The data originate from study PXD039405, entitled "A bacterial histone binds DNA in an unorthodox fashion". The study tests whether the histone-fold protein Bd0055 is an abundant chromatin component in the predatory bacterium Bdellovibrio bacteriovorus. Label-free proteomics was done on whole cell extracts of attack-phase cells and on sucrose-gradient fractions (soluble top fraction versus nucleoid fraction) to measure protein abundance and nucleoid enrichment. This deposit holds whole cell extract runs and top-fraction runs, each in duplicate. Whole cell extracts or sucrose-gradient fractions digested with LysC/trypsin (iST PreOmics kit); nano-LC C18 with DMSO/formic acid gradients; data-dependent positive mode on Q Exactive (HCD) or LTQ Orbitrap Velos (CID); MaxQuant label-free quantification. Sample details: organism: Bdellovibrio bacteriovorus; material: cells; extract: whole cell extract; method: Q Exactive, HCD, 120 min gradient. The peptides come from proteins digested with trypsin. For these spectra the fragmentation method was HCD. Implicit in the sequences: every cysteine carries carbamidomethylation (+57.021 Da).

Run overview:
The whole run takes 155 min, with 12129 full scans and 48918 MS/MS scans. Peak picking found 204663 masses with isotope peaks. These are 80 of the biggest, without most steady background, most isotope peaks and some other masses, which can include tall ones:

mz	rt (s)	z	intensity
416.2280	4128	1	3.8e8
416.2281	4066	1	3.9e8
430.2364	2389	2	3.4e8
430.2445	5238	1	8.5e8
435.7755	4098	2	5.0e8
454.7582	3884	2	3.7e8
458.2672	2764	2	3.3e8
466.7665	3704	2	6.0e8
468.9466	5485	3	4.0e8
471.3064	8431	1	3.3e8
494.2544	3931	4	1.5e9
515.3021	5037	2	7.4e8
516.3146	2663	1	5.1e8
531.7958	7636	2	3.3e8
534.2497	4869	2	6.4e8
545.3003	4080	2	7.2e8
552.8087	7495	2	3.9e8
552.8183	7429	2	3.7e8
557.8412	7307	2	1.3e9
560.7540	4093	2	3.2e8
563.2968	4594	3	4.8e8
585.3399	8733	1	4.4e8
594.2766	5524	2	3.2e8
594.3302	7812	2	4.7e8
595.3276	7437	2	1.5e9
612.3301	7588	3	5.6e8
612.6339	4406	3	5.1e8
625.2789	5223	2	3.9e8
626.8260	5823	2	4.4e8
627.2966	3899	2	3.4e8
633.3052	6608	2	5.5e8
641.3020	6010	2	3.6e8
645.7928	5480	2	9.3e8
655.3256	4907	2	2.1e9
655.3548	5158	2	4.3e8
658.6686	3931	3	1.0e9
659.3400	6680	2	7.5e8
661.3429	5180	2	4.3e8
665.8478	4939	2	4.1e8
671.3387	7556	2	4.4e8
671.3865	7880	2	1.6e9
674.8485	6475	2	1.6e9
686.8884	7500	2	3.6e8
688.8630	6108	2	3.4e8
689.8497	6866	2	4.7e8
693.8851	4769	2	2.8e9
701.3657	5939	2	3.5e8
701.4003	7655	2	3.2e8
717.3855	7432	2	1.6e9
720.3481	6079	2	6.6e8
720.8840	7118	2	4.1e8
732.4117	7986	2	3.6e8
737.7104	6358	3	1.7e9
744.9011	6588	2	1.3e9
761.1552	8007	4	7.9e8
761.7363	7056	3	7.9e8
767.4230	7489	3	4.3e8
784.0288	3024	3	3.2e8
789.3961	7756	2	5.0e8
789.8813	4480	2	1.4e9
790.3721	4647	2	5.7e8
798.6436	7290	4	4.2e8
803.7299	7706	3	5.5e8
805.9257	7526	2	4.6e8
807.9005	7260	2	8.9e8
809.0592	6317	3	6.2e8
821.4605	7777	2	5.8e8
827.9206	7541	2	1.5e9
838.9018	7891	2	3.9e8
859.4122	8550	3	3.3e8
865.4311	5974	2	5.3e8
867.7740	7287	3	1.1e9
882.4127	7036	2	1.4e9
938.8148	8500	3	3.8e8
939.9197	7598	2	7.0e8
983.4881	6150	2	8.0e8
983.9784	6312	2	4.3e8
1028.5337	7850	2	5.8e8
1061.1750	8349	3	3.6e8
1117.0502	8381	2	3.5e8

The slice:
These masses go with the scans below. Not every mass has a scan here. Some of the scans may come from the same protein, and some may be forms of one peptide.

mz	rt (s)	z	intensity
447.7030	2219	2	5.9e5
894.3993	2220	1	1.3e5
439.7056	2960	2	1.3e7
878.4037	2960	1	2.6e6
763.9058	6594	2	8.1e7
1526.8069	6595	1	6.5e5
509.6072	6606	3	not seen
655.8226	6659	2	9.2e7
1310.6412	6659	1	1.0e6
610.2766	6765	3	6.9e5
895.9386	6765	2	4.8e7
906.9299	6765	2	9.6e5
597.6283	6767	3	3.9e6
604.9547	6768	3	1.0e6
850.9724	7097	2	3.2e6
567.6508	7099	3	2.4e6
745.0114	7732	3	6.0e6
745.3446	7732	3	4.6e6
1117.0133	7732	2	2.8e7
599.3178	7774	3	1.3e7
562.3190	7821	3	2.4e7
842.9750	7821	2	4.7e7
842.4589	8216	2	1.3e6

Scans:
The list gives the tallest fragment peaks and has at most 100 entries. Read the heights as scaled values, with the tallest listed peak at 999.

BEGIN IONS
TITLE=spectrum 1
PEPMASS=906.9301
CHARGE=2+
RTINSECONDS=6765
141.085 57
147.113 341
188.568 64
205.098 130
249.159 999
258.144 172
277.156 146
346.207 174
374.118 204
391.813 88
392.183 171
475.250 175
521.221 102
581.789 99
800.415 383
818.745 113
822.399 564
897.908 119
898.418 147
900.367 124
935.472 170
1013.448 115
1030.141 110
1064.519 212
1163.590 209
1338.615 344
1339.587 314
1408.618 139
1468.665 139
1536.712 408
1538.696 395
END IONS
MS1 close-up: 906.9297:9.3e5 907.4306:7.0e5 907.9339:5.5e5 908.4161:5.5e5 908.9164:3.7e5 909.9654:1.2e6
Putative peptide: YIDEEVEIPLDEAQK and a sodium ion in place of a proton (+21.982 Da), position not fixed by the fragments (confidence 90%)
From: Transcription termination/antitermination protein NusA (nusA, Q6MMS7)
Annotation: y1 +K = 147.11 | y3 +AQ = 346.21 | y4 +E = 475.25 | y7 +PLD = 800.42 | y9 +E(+21.98)I = 1064.52 | y10 +V = 1163.59 | y13 +DEE = 1536.71 | b2 +YI = 277.16 | b3 +D = 392.18 | b4 +E = 521.22 | b7 +EVE(+21.98) = 900.37 | b8 +I = 1013.45 | b11 +PLD = 1338.62 | b13 +EA = 1538.70 | y2-NH3 = 258.14 | a2 = 249.16 | precursor-H2O(2+) = 897.91 | precursor-NH3(2+) = 898.42 | DEE internal = 374.12

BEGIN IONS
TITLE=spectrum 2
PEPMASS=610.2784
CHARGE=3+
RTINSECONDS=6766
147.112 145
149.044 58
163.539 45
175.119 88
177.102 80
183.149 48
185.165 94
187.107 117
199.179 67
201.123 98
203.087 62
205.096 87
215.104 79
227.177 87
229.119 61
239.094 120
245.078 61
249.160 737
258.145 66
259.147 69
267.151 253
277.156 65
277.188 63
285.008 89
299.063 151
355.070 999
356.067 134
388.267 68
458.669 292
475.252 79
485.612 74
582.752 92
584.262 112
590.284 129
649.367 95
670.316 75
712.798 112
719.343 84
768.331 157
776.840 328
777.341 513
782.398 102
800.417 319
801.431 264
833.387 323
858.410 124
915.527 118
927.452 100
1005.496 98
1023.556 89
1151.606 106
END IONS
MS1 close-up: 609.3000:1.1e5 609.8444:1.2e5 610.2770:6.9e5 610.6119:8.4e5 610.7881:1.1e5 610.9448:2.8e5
Compared with scan 1, this peptide measures about 15.97 Da heavier. Recurring here: scan 1's b2, y1, y4 and y7.
Putative peptide: YIDEEVEIPLDEAQK + a potassium ion in place of a proton (+37.956 Da) (site open) (confidence 90%)
From: Transcription termination/antitermination protein NusA (nusA, Q6MMS7)
Annotation: y1 +K = 147.11 | y4 +EAQ = 475.25 | y5 +D = 590.28 | y7 +PL = 800.42 | y12(2+) = 719.34 | y13(2+) +D = 776.84 | y14(2+) +I = 833.39 | b2 +YI = 277.16 | y2-NH3 = 258.15 | y7-H2O = 782.40 | y13-NH3(2+) = 768.33 | b2-H2O = 259.15 | a2 = 249.16 | y13(2+) M+1 = 777.34

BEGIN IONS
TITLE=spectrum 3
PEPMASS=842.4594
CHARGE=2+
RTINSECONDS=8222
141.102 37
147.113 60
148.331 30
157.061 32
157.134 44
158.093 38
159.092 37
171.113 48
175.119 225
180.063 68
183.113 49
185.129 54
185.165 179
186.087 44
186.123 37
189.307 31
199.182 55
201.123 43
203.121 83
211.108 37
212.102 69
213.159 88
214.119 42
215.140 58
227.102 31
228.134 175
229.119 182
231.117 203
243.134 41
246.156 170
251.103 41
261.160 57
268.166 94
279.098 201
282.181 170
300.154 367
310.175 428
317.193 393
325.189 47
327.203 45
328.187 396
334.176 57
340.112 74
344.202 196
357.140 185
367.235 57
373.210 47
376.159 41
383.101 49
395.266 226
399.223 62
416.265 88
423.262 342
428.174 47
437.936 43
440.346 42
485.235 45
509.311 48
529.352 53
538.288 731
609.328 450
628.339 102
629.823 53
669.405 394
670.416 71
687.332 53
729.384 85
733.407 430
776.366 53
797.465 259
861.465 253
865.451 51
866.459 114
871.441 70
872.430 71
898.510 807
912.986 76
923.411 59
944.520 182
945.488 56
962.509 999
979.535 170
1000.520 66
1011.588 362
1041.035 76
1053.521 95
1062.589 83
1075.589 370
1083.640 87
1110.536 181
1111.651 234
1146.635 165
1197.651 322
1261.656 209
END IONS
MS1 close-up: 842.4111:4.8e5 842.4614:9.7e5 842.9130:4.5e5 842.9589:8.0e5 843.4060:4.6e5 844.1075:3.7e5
Putative peptide: (-17.03)-QVVIDAITQGM(+15.99)LVAAR (confidence 99%)
From: Transcription termination/antitermination protein NusA (nusA, Q6MMS7)
Annotation: y1 +R = 175.12 | y2 +A = 246.16 | y3 +A = 317.19 | y4 +V = 416.27 | y5 +L = 529.35 | y7 +GM(+15.99) = 733.41 | y8 +Q = 861.47 | y9 +T = 962.51 | y10 +I = 1075.59 | y11 +A = 1146.64 | y12 +D = 1261.66 | b2 +(-17.03)-QV = 211.11 | b3 +V = 310.18 | b4 +I = 423.26 | b5 +D = 538.29 | b6 +A = 609.33 | y1-NH3 = 158.09 | y7-CH4SO = 669.41 | y8-CH4SO = 797.47 | y9-CH4SO = 898.51 | y9-NH3 = 945.49 | a2 = 183.11 | a3 = 282.18 | a4 = 395.27 | AI-CO internal = 157.13 | VA internal = 171.11 | AI internal = 185.13 | VI-CO internal = 185.17 | QG internal = 186.09 | ID-CO internal = 201.12 | VI internal = 213.16 | IT internal = 215.14 | ID internal = 229.12 | IDA internal = 300.15 | VID internal = 328.19 | VIDA internal = 399.22

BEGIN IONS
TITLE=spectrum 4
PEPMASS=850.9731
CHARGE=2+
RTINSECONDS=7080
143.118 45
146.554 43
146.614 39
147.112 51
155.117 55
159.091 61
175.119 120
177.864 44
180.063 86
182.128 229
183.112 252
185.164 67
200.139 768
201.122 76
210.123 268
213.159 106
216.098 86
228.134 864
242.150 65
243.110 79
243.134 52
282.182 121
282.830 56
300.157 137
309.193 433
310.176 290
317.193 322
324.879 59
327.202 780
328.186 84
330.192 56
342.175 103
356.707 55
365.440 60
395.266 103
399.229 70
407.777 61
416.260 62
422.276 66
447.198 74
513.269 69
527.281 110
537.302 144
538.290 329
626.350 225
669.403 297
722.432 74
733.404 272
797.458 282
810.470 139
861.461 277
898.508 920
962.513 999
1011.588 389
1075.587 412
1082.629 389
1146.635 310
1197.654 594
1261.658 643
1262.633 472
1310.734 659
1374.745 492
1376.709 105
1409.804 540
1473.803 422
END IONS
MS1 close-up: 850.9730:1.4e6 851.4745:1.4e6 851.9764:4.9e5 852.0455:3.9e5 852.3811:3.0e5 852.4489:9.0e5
Relative to scan 3, this peptide measures about 17.03 Da heavier. Recurring here: scan 3's y3, y4, y7, y8, y9, y10, y11 and y12. Shifted by that mass: that scan's b2 to 228.13, b3 to 327.20, b6 to 626.35.
Putative peptide: QVVIDAITQGM(+15.99)LVAAR (confidence 99%)
From: Transcription termination/antitermination protein NusA (nusA, Q6MMS7)
Annotation: y1 +R = 175.12 | y3 +AA = 317.19 | y4 +V = 416.26 | y7 +GM(+15.99)L = 733.40 | y8 +Q = 861.46 | y9 +T = 962.51 | y10 +I = 1075.59 | y10(2+) = 538.29 | y11 +A = 1146.64 | y12 +D = 1261.66 | y13 +I = 1374.75 | y14 +V = 1473.80 | b2 +QV = 228.13 | b3 +V = 327.20 | b6 +IDA = 626.35 | y4-NH3 = 399.23 | y7-CH4SO = 669.40 | y8-CH4SO = 797.46 | y9-CH4SO = 898.51 | y10-CH4SO = 1011.59 | y11-CH4SO = 1082.63 | y12-CH4SO = 1197.65 | y13-CH4SO = 1310.73 | y14-CH4SO = 1409.80 | b2-H2O = 210.12 | b3-H2O = 309.19 | b3-NH3 = 310.18 | b4-H2O = 422.28 | b5-H2O = 537.30 | a2 = 200.14 | VI-CO internal = 185.16 | VI internal = 213.16 | VAA internal = 242.15 | IDA internal = 300.16 | VID internal = 328.19

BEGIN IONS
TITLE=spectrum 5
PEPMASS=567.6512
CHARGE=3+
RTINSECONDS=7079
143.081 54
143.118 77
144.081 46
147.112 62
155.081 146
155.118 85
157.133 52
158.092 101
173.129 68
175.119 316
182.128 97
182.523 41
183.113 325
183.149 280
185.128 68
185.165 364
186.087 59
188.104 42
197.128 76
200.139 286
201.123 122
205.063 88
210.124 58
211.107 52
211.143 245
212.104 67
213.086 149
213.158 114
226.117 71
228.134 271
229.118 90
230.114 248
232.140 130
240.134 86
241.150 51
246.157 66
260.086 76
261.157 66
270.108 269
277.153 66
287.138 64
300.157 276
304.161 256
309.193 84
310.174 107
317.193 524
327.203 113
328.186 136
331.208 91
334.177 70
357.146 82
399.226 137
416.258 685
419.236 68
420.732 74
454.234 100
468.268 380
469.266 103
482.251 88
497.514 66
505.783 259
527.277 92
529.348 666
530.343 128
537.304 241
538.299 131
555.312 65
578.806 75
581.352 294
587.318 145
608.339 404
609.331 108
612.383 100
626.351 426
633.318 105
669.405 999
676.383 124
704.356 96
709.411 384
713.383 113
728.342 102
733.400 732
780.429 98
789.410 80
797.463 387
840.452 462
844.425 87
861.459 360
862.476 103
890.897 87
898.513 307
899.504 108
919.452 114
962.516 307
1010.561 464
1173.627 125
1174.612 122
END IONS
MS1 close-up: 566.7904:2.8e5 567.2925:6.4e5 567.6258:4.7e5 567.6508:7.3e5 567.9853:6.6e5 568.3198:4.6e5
The same neutral mass as scan 4, at another charge and at about the same time. Recurring here: that scan's b6, y1, y3, y4, y7, y8, y9 and y10(2+).
Putative peptide: QVVIDAITQGM(+15.99)LVAAR (confidence 99%)
From: Transcription termination/antitermination protein NusA (nusA, Q6MMS7)
Annotation: y1 +R = 175.12 | y2 +A = 246.16 | y3 +A = 317.19 | y4 +V = 416.26 | y5 +L = 529.35 | y6 +M(+15.99) = 676.38 | y7 +G = 733.40 | y8 +Q = 861.46 | y9 +T = 962.52 | y10(2+) +I = 538.30 | b2 +QV = 228.13 | b3 +V = 327.20 | b5 +ID = 555.31 | b6 +A = 626.35 | y1-NH3 = 158.09 | y6-CH4SO = 612.38 | y7-CH4SO = 669.41 | y8-CH4SO = 797.46 | y8-NH3 = 844.43 | y9-CH4SO = 898.51 | b2-H2O = 210.12 | b2-NH3 = 211.11 | b3-H2O = 309.19 | b3-NH3 = 310.17 | b5-H2O = 537.30 | b6-H2O = 608.34 | b6-NH3 = 609.33 | a2 = 200.14 | IDA internal = 300.16 | VID internal = 328.19 | VIDA internal = 399.23

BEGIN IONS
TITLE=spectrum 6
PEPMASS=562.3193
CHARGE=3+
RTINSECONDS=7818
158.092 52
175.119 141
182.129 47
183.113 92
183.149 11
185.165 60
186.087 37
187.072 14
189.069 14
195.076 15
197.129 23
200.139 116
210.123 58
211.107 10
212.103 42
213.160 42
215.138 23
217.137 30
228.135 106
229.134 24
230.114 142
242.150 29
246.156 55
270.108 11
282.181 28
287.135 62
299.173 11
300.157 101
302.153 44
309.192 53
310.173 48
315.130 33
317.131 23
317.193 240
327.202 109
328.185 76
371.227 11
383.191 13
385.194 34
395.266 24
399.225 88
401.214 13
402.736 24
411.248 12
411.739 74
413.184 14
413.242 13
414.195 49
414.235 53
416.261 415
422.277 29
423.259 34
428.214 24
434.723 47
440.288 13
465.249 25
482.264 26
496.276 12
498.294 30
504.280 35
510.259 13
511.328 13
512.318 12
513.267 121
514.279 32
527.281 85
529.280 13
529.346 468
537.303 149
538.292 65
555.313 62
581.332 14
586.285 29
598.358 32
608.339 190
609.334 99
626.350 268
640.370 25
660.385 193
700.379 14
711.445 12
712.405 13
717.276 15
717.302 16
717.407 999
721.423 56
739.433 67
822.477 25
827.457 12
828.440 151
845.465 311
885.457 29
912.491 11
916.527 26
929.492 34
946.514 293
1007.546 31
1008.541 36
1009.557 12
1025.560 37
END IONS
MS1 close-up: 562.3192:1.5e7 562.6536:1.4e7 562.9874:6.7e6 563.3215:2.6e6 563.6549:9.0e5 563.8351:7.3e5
Relative to scan 4, this peptide measures about 16.00 Da lighter. Recurring here: scan 4's b2, b3, b6, y1, y3 and y4. Shifted by that mass: scan 4's y7 to 717.41, y8 to 845.47, y9 to 946.51.
Putative peptide: QVVIDAITQGMLVAAR (confidence 99%)
From: Transcription termination/antitermination protein NusA (nusA, Q6MMS7)
Annotation: y1 +R = 175.12 | y2 +A = 246.16 | y3 +A = 317.19 | y4 +V = 416.26 | y5 +L = 529.35 | y6 +M = 660.39 | y7 +G = 717.41 | y8 +Q = 845.47 | y9 +T = 946.51 | b2 +QV = 228.14 | b3 +V = 327.20 | b4 +I = 440.29 | b5 +D = 555.31 | b6 +A = 626.35 | b7 +I = 739.43 | b10 +TQG = 1025.56 | y1-NH3 = 158.09 | y5-NH3 = 512.32 | y7-NH3 = 700.38 | y8-NH3 = 828.44 | y9-NH3 = 929.49 | y9-NH3(2+) = 465.25 | b2-H2O = 210.12 | b2-NH3 = 211.11 | b3-H2O = 309.19 | b3-NH3 = 310.17 | b4-H2O = 422.28 | b4-NH3 = 423.26 | b5-H2O = 537.30 | b5-NH3 = 538.29 | b6-H2O = 608.34 | b7-H2O = 721.42 | b8-H2O = 822.48 | b10-H2O = 1007.55 | b10-NH3 = 1008.54 | a2 = 200.14 | a6 = 598.36 | VI-CO internal = 185.17 | QG internal = 186.09 | DA internal = 187.07 | GM internal = 189.07 | IT-H2O internal = 197.13 | TQ-H2O internal = 212.10 | VI internal = 213.16 | IT internal = 215.14 | TQ internal = 230.11 | VAA internal = 242.15 | TQG internal = 287.14 | IDA internal = 300.16 | GML internal = 302.15 | VID internal = 328.19 | VIDA internal = 399.23 | IDAI internal = 413.24 | AITQ internal = 414.24

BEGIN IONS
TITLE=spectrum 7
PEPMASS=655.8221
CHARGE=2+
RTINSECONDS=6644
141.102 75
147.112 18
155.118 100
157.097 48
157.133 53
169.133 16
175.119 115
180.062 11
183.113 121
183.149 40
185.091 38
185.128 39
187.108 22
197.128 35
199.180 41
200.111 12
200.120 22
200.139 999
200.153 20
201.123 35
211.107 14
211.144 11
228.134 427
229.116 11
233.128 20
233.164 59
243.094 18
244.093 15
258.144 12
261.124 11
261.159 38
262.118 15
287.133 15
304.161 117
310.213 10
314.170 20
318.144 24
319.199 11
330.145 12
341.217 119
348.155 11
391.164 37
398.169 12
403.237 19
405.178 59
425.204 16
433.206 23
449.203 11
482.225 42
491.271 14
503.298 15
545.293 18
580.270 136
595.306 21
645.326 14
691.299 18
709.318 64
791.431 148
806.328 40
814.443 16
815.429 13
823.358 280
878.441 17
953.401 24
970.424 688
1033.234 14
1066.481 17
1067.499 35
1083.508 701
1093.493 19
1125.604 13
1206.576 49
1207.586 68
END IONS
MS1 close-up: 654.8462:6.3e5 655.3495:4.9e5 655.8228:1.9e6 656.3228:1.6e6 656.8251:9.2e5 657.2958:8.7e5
Putative peptide: NIIFNEFEER (confidence 99%)
From: Transcription termination/antitermination protein NusA (nusA, Q6MMS7)
Annotation: y1 +R = 175.12 | y2 +E = 304.16 | y3 +E = 433.21 | y4 +F = 580.27 | y5 +E = 709.32 | y6 +N = 823.36 | y7 +F = 970.42 | y8 +I = 1083.51 | b2 +NI = 228.13 | b3 +I = 341.22 | b7 = 878.44 | y2-NH3 = 287.13 | y5-H2O = 691.30 | y6-NH3 = 806.33 | y7-NH3 = 953.40 | y8-NH3 = 1066.48 | b2-NH3 = 211.11 | a2 = 200.14 | IF-CO internal = 233.16 | NE internal = 244.09 | IF internal = 261.16 | FN internal = 262.12 | FNE internal = 391.16

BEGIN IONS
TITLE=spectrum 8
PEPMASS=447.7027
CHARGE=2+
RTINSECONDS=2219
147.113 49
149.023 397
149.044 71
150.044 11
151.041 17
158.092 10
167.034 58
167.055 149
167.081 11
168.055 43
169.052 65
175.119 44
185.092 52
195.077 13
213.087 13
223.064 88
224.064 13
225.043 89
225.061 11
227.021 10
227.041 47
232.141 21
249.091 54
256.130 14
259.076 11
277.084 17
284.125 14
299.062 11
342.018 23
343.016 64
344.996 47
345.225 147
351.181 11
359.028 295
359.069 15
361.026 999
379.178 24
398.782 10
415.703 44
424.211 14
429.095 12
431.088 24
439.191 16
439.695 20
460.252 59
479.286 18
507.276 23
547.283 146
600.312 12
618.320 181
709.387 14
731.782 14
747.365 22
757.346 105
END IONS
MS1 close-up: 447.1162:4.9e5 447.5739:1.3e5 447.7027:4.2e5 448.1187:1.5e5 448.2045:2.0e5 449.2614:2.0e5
Putative peptide: M(+15.99)EASDLGR (confidence 99%)
From: Transcription termination/antitermination protein NusA (nusA, Q6MMS7)
Annotation: y1 +R = 175.12 | y2 +G = 232.14 | y3 +L = 345.23 | y4 +D = 460.25 | y5 +S = 547.28 | y6 +A = 618.32 | y7 +E = 747.37 | b2 +M(+15.99)E = 277.08 | y1-NH3 = 158.09 | y6-H2O = 600.31 | b2-CH4SO = 213.09 | b2-H2O = 259.08 | b3-CH4SO = 284.13 | a2 = 249.09 | precursor-CH4SO(2+) = 415.70 | precursor-NH3(2+) = 439.19

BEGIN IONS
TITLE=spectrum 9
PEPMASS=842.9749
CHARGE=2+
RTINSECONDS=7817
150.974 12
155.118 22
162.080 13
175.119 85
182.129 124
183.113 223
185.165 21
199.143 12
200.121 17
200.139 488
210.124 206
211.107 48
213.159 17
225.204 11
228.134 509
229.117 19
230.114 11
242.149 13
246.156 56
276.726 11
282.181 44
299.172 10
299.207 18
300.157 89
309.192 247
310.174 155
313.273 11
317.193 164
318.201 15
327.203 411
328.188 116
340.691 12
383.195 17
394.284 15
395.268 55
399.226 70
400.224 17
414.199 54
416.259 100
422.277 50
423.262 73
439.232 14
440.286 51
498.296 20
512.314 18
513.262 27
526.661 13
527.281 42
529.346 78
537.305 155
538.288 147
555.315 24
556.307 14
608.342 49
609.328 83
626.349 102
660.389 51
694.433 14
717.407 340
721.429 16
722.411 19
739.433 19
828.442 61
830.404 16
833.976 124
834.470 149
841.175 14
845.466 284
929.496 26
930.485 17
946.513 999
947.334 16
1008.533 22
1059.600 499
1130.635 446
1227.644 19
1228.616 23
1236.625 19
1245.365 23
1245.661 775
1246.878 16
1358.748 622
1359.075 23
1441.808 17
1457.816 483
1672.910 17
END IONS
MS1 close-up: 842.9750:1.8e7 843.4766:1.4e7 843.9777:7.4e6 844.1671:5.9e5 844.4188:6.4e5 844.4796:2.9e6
The same neutral mass as scan 6, at another charge and at about the same time. The peaks in common include that scan's y2, y3, y4, y5, y6, y7, y8 and y9.
Putative peptide: QVVIDAITQGMLVAAR (confidence 99%)
From: Transcription termination/antitermination protein NusA (nusA, Q6MMS7)
Annotation: y1 +R = 175.12 | y2 +A = 246.16 | y3 +A = 317.19 | y4 +V = 416.26 | y5 +L = 529.35 | y6 +M = 660.39 | y7 +G = 717.41 | y8 +Q = 845.47 | y9 +T = 946.51 | y10 +I = 1059.60 | y11 +A = 1130.64 | y12 +D = 1245.66 | y13 +I = 1358.75 | y14 +V = 1457.82 | b2 +QV = 228.13 | b3 +V = 327.20 | b4 +I = 440.29 | b5 +D = 555.32 | b6 +A = 626.35 | b7 +I = 739.43 | y5-NH3 = 512.31 | y8-NH3 = 828.44 | y9-NH3 = 929.50 | y12-H2O = 1227.64 | b2-H2O = 210.12 | b2-NH3 = 211.11 | b3-H2O = 309.19 | b3-NH3 = 310.17 | b4-H2O = 422.28 | b4-NH3 = 423.26 | b5-H2O = 537.31 | b5-NH3 = 538.29 | b6-H2O = 608.34 | b6-NH3 = 609.33 | b7-H2O = 721.43 | b7-NH3 = 722.41 | b10-NH3 = 1008.53 | a2 = 200.14 | a3 = 299.21 | precursor-H2O(2+) = 833.98 | VI-CO internal = 185.17 | VV internal = 199.14 | VI internal = 213.16 | ID internal = 229.12 | TQ internal = 230.11 | VAA internal = 242.15 | IDA internal = 300.16 | VID internal = 328.19 | VIDA internal = 399.23

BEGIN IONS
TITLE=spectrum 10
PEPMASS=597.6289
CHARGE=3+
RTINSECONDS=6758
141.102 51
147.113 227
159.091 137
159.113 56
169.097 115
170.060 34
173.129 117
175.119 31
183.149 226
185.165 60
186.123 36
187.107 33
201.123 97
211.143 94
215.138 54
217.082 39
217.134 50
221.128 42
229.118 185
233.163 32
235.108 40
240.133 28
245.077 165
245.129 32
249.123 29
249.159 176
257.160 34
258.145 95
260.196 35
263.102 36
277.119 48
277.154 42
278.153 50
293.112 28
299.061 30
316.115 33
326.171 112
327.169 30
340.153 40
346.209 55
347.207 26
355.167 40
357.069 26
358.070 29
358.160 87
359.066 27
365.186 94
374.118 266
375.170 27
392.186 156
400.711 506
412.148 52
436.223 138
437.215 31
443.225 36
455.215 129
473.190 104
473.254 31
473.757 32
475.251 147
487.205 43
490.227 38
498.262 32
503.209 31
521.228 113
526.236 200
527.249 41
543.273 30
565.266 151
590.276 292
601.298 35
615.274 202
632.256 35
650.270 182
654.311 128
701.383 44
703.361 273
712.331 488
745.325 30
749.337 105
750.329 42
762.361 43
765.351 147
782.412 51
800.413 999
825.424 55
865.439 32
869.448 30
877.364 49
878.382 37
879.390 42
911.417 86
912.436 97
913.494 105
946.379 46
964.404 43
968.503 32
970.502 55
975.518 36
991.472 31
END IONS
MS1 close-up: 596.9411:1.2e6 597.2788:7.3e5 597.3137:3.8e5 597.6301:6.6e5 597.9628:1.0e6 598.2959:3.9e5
Against scan 1, the neutral mass is about 21.98 Da lighter. Recurring here: scan 1's b2, b3, b4, y1, y3, y4 and y7. Shifted by that mass: scan 1's b7 to 878.38, b8 to 991.47.
Putative peptide: YIDEEVEIPLDEAQK (confidence 99%)
From: Transcription termination/antitermination protein NusA (nusA, Q6MMS7)
Annotation: y1 +K = 147.11 | y3 +AQ = 346.21 | y4 +E = 475.25 | y5 +D = 590.28 | y6 +L = 703.36 | y7 +P = 800.41 | y7(2+) = 400.71 | y8 +I = 913.49 | y14(3+) = 543.27 | b2 +YI = 277.15 | b3 +D = 392.19 | b4 +E = 521.23 | b5 +E = 650.27 | b6 +V = 749.34 | b7 +E = 878.38 | b8 +I = 991.47 | y2-H2O = 257.16 | y2-NH3 = 258.15 | y7-H2O = 782.41 | b4-H2O = 503.21 | b5-H2O = 632.26 | a2 = 249.16 | DEA internal = 316.12 | PLD internal = 326.17 | IDE-H2O internal = 340.15 | IDE internal = 358.16 | DEE internal = 374.12 | PLDE internal = 455.22 | DEEV internal = 473.19 | IDEE internal = 487.21 | PLDEAQ internal = 654.31

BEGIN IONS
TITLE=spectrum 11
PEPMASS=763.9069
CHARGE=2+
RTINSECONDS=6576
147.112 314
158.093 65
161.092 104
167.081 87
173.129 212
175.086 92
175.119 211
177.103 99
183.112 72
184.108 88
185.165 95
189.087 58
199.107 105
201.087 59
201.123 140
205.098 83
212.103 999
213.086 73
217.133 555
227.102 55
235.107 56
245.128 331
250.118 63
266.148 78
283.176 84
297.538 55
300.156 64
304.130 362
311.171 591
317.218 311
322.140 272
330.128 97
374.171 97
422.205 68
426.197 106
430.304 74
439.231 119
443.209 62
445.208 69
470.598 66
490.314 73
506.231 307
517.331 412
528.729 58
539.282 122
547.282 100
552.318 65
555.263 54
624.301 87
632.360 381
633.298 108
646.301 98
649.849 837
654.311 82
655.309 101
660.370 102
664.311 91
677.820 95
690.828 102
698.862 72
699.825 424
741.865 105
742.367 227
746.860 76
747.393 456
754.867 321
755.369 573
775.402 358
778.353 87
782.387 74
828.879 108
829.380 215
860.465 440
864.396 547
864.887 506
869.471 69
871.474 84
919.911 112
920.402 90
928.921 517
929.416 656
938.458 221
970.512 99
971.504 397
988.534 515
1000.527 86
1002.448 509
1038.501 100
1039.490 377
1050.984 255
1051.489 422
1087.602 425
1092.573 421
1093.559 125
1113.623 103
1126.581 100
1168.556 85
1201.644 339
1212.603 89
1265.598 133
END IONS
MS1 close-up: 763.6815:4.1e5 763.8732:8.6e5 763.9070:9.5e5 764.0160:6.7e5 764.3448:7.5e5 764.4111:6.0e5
Putative peptide: LDPNVQLDDSIGIK (confidence 99%)
From: Transcription termination/antitermination protein NusA (nusA, Q6MMS7)
Annotation: y1 +K = 147.11 | y3 +GI = 317.22 | y4 +I = 430.30 | y5 +S = 517.33 | y6 +D = 632.36 | y7 +D = 747.39 | y8 +L = 860.47 | y9 +Q = 988.53 | y10 +V = 1087.60 | y11 +N = 1201.64 | y12(2+) +P = 649.85 | b5 = 539.28 | y9-H2O = 970.51 | y9-NH3 = 971.50 | y13-NH3(2+) = 698.86 | b4-H2O = 422.21 | a2 = 201.12 | PNV internal = 311.17 | DPNV internal = 426.20 | PNVQ internal = 439.23

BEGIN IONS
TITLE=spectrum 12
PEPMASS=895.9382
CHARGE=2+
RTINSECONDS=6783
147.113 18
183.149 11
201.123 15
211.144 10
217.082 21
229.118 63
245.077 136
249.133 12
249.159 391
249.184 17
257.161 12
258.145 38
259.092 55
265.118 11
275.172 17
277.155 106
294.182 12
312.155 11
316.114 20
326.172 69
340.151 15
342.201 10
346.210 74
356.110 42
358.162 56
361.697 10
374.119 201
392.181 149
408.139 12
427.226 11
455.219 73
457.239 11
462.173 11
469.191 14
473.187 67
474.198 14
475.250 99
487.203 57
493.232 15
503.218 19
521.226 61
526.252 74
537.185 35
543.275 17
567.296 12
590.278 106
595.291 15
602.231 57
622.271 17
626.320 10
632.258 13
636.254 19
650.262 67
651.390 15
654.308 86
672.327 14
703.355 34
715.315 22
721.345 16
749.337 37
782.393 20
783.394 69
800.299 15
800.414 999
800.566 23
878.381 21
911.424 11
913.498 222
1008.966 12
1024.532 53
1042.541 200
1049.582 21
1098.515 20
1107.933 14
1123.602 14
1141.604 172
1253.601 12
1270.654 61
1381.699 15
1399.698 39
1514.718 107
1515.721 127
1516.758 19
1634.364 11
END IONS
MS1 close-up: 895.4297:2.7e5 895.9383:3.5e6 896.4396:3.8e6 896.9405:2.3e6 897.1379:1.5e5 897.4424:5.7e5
Same neutral mass as scan 10, at another charge and at about the same time. Shared peaks include that scan's b7, y1, y3, y4, y5, y6, y7 and y8.
Putative peptide: YIDEEVEIPLDEAQK (confidence 99%)
From: Transcription termination/antitermination protein NusA (nusA, Q6MMS7)
Annotation: y1 +K = 147.11 | y2 +Q = 275.17 | y3 +A = 346.21 | y4 +E = 475.25 | y5 +D = 590.28 | y6 +L = 703.36 | y7 +P = 800.41 | y8 +I = 913.50 | y9 +E = 1042.54 | y10 +V = 1141.60 | y11 +E = 1270.65 | y12 +E = 1399.70 | y13 +D = 1514.72 | b2 +YI = 277.16 | b3 +D = 392.18 | b4 +E = 521.23 | b5 +E = 650.26 | b6 +V = 749.34 | b7 +E = 878.38 | y2-H2O = 257.16 | y2-NH3 = 258.15 | y4-H2O = 457.24 | y7-NH3 = 783.39 | y9-H2O = 1024.53 | y10-H2O = 1123.60 | y12-H2O = 1381.70 | b4-H2O = 503.22 | b5-H2O = 632.26 | a2 = 249.16 | a4 = 493.23 | a5 = 622.27 | a6 = 721.35 | IP-CO internal = 183.15 | ID-CO internal = 201.12 | IP internal = 211.14 | DE-CO internal = 217.08 | ID internal = 229.12 | DE internal = 245.08 | EE internal = 259.09 | DEA internal = 316.11 | PLD internal = 326.17 | IDE-H2O internal = 340.15 | VEI internal = 342.20 | DEE-H2O internal = 356.11 | IDE internal = 358.16 | DEE internal = 374.12 | DEEV internal = 473.19 | IDEE internal = 487.20 | PLDEA internal = 526.25 | PLDEAQ internal = 654.31 | y13 M+1 = 1515.72

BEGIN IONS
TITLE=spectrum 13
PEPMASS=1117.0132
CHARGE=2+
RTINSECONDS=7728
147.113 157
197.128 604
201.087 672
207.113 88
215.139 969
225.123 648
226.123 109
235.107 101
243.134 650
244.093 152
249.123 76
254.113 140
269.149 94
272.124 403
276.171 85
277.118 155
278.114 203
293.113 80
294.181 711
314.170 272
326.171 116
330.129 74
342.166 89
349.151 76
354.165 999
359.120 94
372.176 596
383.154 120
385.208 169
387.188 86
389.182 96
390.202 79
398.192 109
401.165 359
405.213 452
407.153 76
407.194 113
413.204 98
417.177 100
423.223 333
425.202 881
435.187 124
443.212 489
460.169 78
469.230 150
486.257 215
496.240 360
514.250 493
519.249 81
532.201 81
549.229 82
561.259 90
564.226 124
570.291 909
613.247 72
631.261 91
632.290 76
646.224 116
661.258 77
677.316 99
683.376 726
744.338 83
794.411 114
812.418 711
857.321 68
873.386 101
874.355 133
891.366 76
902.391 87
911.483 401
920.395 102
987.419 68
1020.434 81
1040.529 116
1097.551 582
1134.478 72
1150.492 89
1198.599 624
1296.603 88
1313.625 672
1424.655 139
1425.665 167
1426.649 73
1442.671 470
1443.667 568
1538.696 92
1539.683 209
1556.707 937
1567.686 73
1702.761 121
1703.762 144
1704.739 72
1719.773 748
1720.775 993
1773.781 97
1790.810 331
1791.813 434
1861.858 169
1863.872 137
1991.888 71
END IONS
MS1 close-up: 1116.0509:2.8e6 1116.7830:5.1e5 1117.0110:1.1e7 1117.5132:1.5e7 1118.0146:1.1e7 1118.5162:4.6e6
Putative peptide: EIEAAYNEDTGEVELFEFK (confidence 99%)
From: Transcription termination/antitermination protein NusA (nusA, Q6MMS7)
Annotation: y1 +K = 147.11 | y2 +F = 294.18 | y3 +E = 423.22 | y4 +F = 570.29 | y5 +L = 683.38 | y6 +E = 812.42 | y7 +V = 911.48 | y8 +E = 1040.53 | y9 +G = 1097.55 | y10 +T = 1198.60 | y11 +D = 1313.63 | y12 +E = 1442.67 | y13 +N = 1556.71 | y14 +Y = 1719.77 | y15 +A = 1790.81 | y16 +A = 1861.86 | b2 +EI = 243.13 | b3 +E = 372.18 | b4 +A = 443.21 | b5 +A = 514.25 | b6 +Y = 677.32 | b8 +NE = 920.40 | y2-H2O = 276.17 | y3-H2O = 405.21 | y6-H2O = 794.41 | y11-NH3 = 1296.60 | y12-H2O = 1424.66 | y13-H2O = 1538.70 | y13-NH3 = 1539.68 | y14-NH3 = 1702.76 | y15-NH3 = 1773.78 | b2-H2O = 225.12 | b3-H2O = 354.17 | b4-H2O = 425.20 | b5-H2O = 496.24 | b8-H2O = 902.39 | a2 = 215.14 | a5 = 486.26 | EA internal = 201.09 | AY-CO internal = 207.11 | AY internal = 235.11 | NE internal = 244.09 | FE-CO internal = 249.12 | EAA-H2O internal = 254.11 | EAA internal = 272.12 | FE internal = 277.12 | YN internal = 278.11 | IEA internal = 314.17 | AYN internal = 349.15 | NED internal = 359.12 | IEAA internal = 385.21 | TGEV internal = 387.19 | ELF internal = 390.20 | YNE internal = 407.15 | EAAY internal = 435.19 | NEDT internal = 460.17 | y12-H2O M+1 = 1425.67 | y12 M+1 = 1443.67 | y14-NH3 M+1 = 1703.76 | y14 M+1 = 1720.78 | y15 M+1 = 1791.81

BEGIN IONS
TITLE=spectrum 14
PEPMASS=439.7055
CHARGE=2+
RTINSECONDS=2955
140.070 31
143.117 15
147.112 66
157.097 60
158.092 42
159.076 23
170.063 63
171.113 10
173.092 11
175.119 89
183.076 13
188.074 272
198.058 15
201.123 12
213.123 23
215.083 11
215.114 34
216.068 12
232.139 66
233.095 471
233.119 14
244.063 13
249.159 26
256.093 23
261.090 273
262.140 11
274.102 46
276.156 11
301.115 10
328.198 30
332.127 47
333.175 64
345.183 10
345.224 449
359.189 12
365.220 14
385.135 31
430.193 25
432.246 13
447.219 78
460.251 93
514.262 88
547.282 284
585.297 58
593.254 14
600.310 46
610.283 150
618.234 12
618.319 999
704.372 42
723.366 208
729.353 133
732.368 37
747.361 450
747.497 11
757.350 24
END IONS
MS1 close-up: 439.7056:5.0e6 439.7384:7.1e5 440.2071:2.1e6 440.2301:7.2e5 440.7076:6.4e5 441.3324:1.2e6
Relative to scan 8, this peptide measures about 15.99 Da lighter. Shared peaks include scan 8's y1, y2, y3, y4, y5, y6 and y7. Moved by the same mass: scan 8's b2 to 261.09.
Putative peptide: MEASDLGR (confidence 99%)
From: Transcription termination/antitermination protein NusA (nusA, Q6MMS7)
Annotation: y1 +R = 175.12 | y2 +G = 232.14 | y3 +L = 345.22 | y4 +D = 460.25 | y5 +S = 547.28 | y6 +A = 618.32 | y7 +E = 747.36 | b2 +ME = 261.09 | b3 +A = 332.13 | y1-NH3 = 158.09 | y2-NH3 = 215.11 | y3-NH3 = 328.20 | y6-H2O = 600.31 | y7-H2O = 729.35 | a2 = 233.10 | LG-CO internal = 143.12 | AS internal = 159.08 | LG internal = 171.11 | ASD-H2O internal = 256.09 | ASD internal = 274.10

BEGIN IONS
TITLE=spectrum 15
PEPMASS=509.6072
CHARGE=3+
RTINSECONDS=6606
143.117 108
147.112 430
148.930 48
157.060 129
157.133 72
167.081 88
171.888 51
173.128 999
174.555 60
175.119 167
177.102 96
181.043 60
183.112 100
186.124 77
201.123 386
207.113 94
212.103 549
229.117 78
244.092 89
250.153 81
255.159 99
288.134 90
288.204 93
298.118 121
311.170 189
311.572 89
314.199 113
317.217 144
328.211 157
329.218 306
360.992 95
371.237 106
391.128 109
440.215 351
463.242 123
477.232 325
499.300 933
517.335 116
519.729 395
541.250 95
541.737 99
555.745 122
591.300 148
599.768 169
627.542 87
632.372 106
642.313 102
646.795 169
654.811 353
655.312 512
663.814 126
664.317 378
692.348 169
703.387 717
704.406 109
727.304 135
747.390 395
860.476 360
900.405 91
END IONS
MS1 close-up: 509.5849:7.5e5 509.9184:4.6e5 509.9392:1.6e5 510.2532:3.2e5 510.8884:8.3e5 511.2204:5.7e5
Same neutral mass as scan 11, at another charge and at about the same time. The peaks in common include scan 11's y1, y3, y5, y6, y7 and y8.
Putative peptide: LDPNVQLDDSIGIK (confidence 99%)
From: Transcription termination/antitermination protein NusA (nusA, Q6MMS7)
Annotation: y1 +K = 147.11 | y3 +GI = 317.22 | y5 +SI = 517.34 | y6 +D = 632.37 | y7 +D = 747.39 | y8 +L = 860.48 | b2 +LD = 229.12 | b4 +PN = 440.22 | a2 = 201.12

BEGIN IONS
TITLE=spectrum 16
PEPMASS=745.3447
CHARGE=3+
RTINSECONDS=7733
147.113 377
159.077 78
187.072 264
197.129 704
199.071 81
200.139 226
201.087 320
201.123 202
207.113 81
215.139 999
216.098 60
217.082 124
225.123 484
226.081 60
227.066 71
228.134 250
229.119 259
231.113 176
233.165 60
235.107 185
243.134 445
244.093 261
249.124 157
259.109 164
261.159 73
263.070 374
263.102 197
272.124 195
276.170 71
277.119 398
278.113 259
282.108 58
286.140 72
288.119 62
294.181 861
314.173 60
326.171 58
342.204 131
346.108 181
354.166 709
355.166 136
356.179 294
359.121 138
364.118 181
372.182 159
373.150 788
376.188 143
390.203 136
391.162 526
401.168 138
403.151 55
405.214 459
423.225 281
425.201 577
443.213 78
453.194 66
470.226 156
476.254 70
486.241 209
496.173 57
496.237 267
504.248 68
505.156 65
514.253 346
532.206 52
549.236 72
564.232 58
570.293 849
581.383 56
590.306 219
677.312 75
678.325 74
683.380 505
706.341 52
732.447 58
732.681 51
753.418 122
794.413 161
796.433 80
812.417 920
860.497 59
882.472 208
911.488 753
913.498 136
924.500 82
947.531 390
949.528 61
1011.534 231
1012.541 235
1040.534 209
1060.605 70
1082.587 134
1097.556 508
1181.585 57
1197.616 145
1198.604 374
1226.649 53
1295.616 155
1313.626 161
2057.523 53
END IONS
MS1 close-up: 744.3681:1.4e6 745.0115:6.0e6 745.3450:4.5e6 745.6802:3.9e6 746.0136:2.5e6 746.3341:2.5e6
Putative peptide: EIEAAYNEDTGEVELFEFK via the M+1 peak (confidence 98%)
From: Transcription termination/antitermination protein NusA (nusA, Q6MMS7)
Annotation: y1 +K = 147.11 | y2 +F = 294.18 | y3 +E = 423.23 | y4 +F = 570.29 | y5 +L = 683.38 | y6 +E = 812.42 | y7 +V = 911.49 | y8 +E = 1040.53 | y9 +G = 1097.56 | y10 +T = 1198.60 | y11 +D = 1313.63 | b2 +EI = 243.13 | b3 +E = 372.18 | b4 +A = 443.21 | b5 +A = 514.25 | b6 +Y = 677.31 | y2-H2O = 276.17 | y3-H2O = 405.21 | y6-H2O = 794.41 | y10-NH3 = 1181.59 | y11-H2O = 1295.62 | b2-H2O = 225.12 | b3-H2O = 354.17 | b4-H2O = 425.20 | b5-H2O = 496.24 | a2 = 215.14 | TG internal = 159.08 | GE internal = 187.07 | DT-H2O internal = 199.07 | EA internal = 201.09 | EV-CO internal = 201.12 | AY-CO internal = 207.11 | NE-CO internal = 216.10 | DT internal = 217.08 | NE-H2O internal = 226.08 | EV internal = 229.12 | LF-CO internal = 233.17 | AY internal = 235.11 | NE internal = 244.09 | FE-CO internal = 249.12 | FE-H2O internal = 259.11 | LF internal = 261.16 | EAA internal = 272.12 | FE internal = 277.12 | YN internal = 278.11 | GEV internal = 286.14 | TGE internal = 288.12 | IEA internal = 314.17 | VEL internal = 342.20 | NED internal = 359.12 | ELF internal = 390.20

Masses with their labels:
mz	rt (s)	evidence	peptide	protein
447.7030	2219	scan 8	M(+15.99)EASDLGR	nusA
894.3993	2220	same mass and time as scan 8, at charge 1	M(+15.99)EASDLGR	nusA
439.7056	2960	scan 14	MEASDLGR	nusA
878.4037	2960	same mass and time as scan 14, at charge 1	MEASDLGR	nusA
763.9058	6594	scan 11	LDPNVQLDDSIGIK	nusA
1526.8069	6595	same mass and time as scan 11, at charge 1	LDPNVQLDDSIGIK	nusA
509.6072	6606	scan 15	LDPNVQLDDSIGIK	nusA
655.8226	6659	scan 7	NIIFNEFEER	nusA
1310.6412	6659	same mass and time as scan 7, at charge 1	NIIFNEFEER	nusA
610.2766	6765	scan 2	YIDEEVEIPLDEAQK with a potassium ion in place of a proton (+37.956 Da); the site is not settled	nusA
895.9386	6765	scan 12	YIDEEVEIPLDEAQK	nusA
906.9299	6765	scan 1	YIDEEVEIPLDEAQK with a sodium ion in place of a proton (+21.982 Da) (unlocalised)	nusA
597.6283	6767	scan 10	YIDEEVEIPLDEAQK	nusA
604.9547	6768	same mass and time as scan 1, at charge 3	YIDEEVEIPLDEAQK and a sodium ion in place of a proton (+21.982 Da), position not fixed by the fragments	nusA
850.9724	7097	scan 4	QVVIDAITQGM(+15.99)LVAAR	nusA
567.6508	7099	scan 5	QVVIDAITQGM(+15.99)LVAAR	nusA
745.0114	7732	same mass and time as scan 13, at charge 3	EIEAAYNEDTGEVELFEFK	nusA
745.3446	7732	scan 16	EIEAAYNEDTGEVELFEFK via the M+1 peak	nusA
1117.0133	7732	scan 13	EIEAAYNEDTGEVELFEFK	nusA
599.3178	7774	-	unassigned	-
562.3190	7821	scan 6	QVVIDAITQGMLVAAR	nusA
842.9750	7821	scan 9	QVVIDAITQGMLVAAR	nusA
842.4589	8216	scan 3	(-17.03)-QVVIDAITQGM(+15.99)LVAAR	nusA

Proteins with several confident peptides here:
- Scans 1, 2, 3, 4, 5, 6, 7, 8, 9, 10, 11, 12, 13, 14, 15 and 16: 6 peptides of Transcription termination/antitermination protein NusA (nusA, Q6MMS7). These scans cover residues 25-40, 48-66, 74-110 and 130-139 of its 462 residues.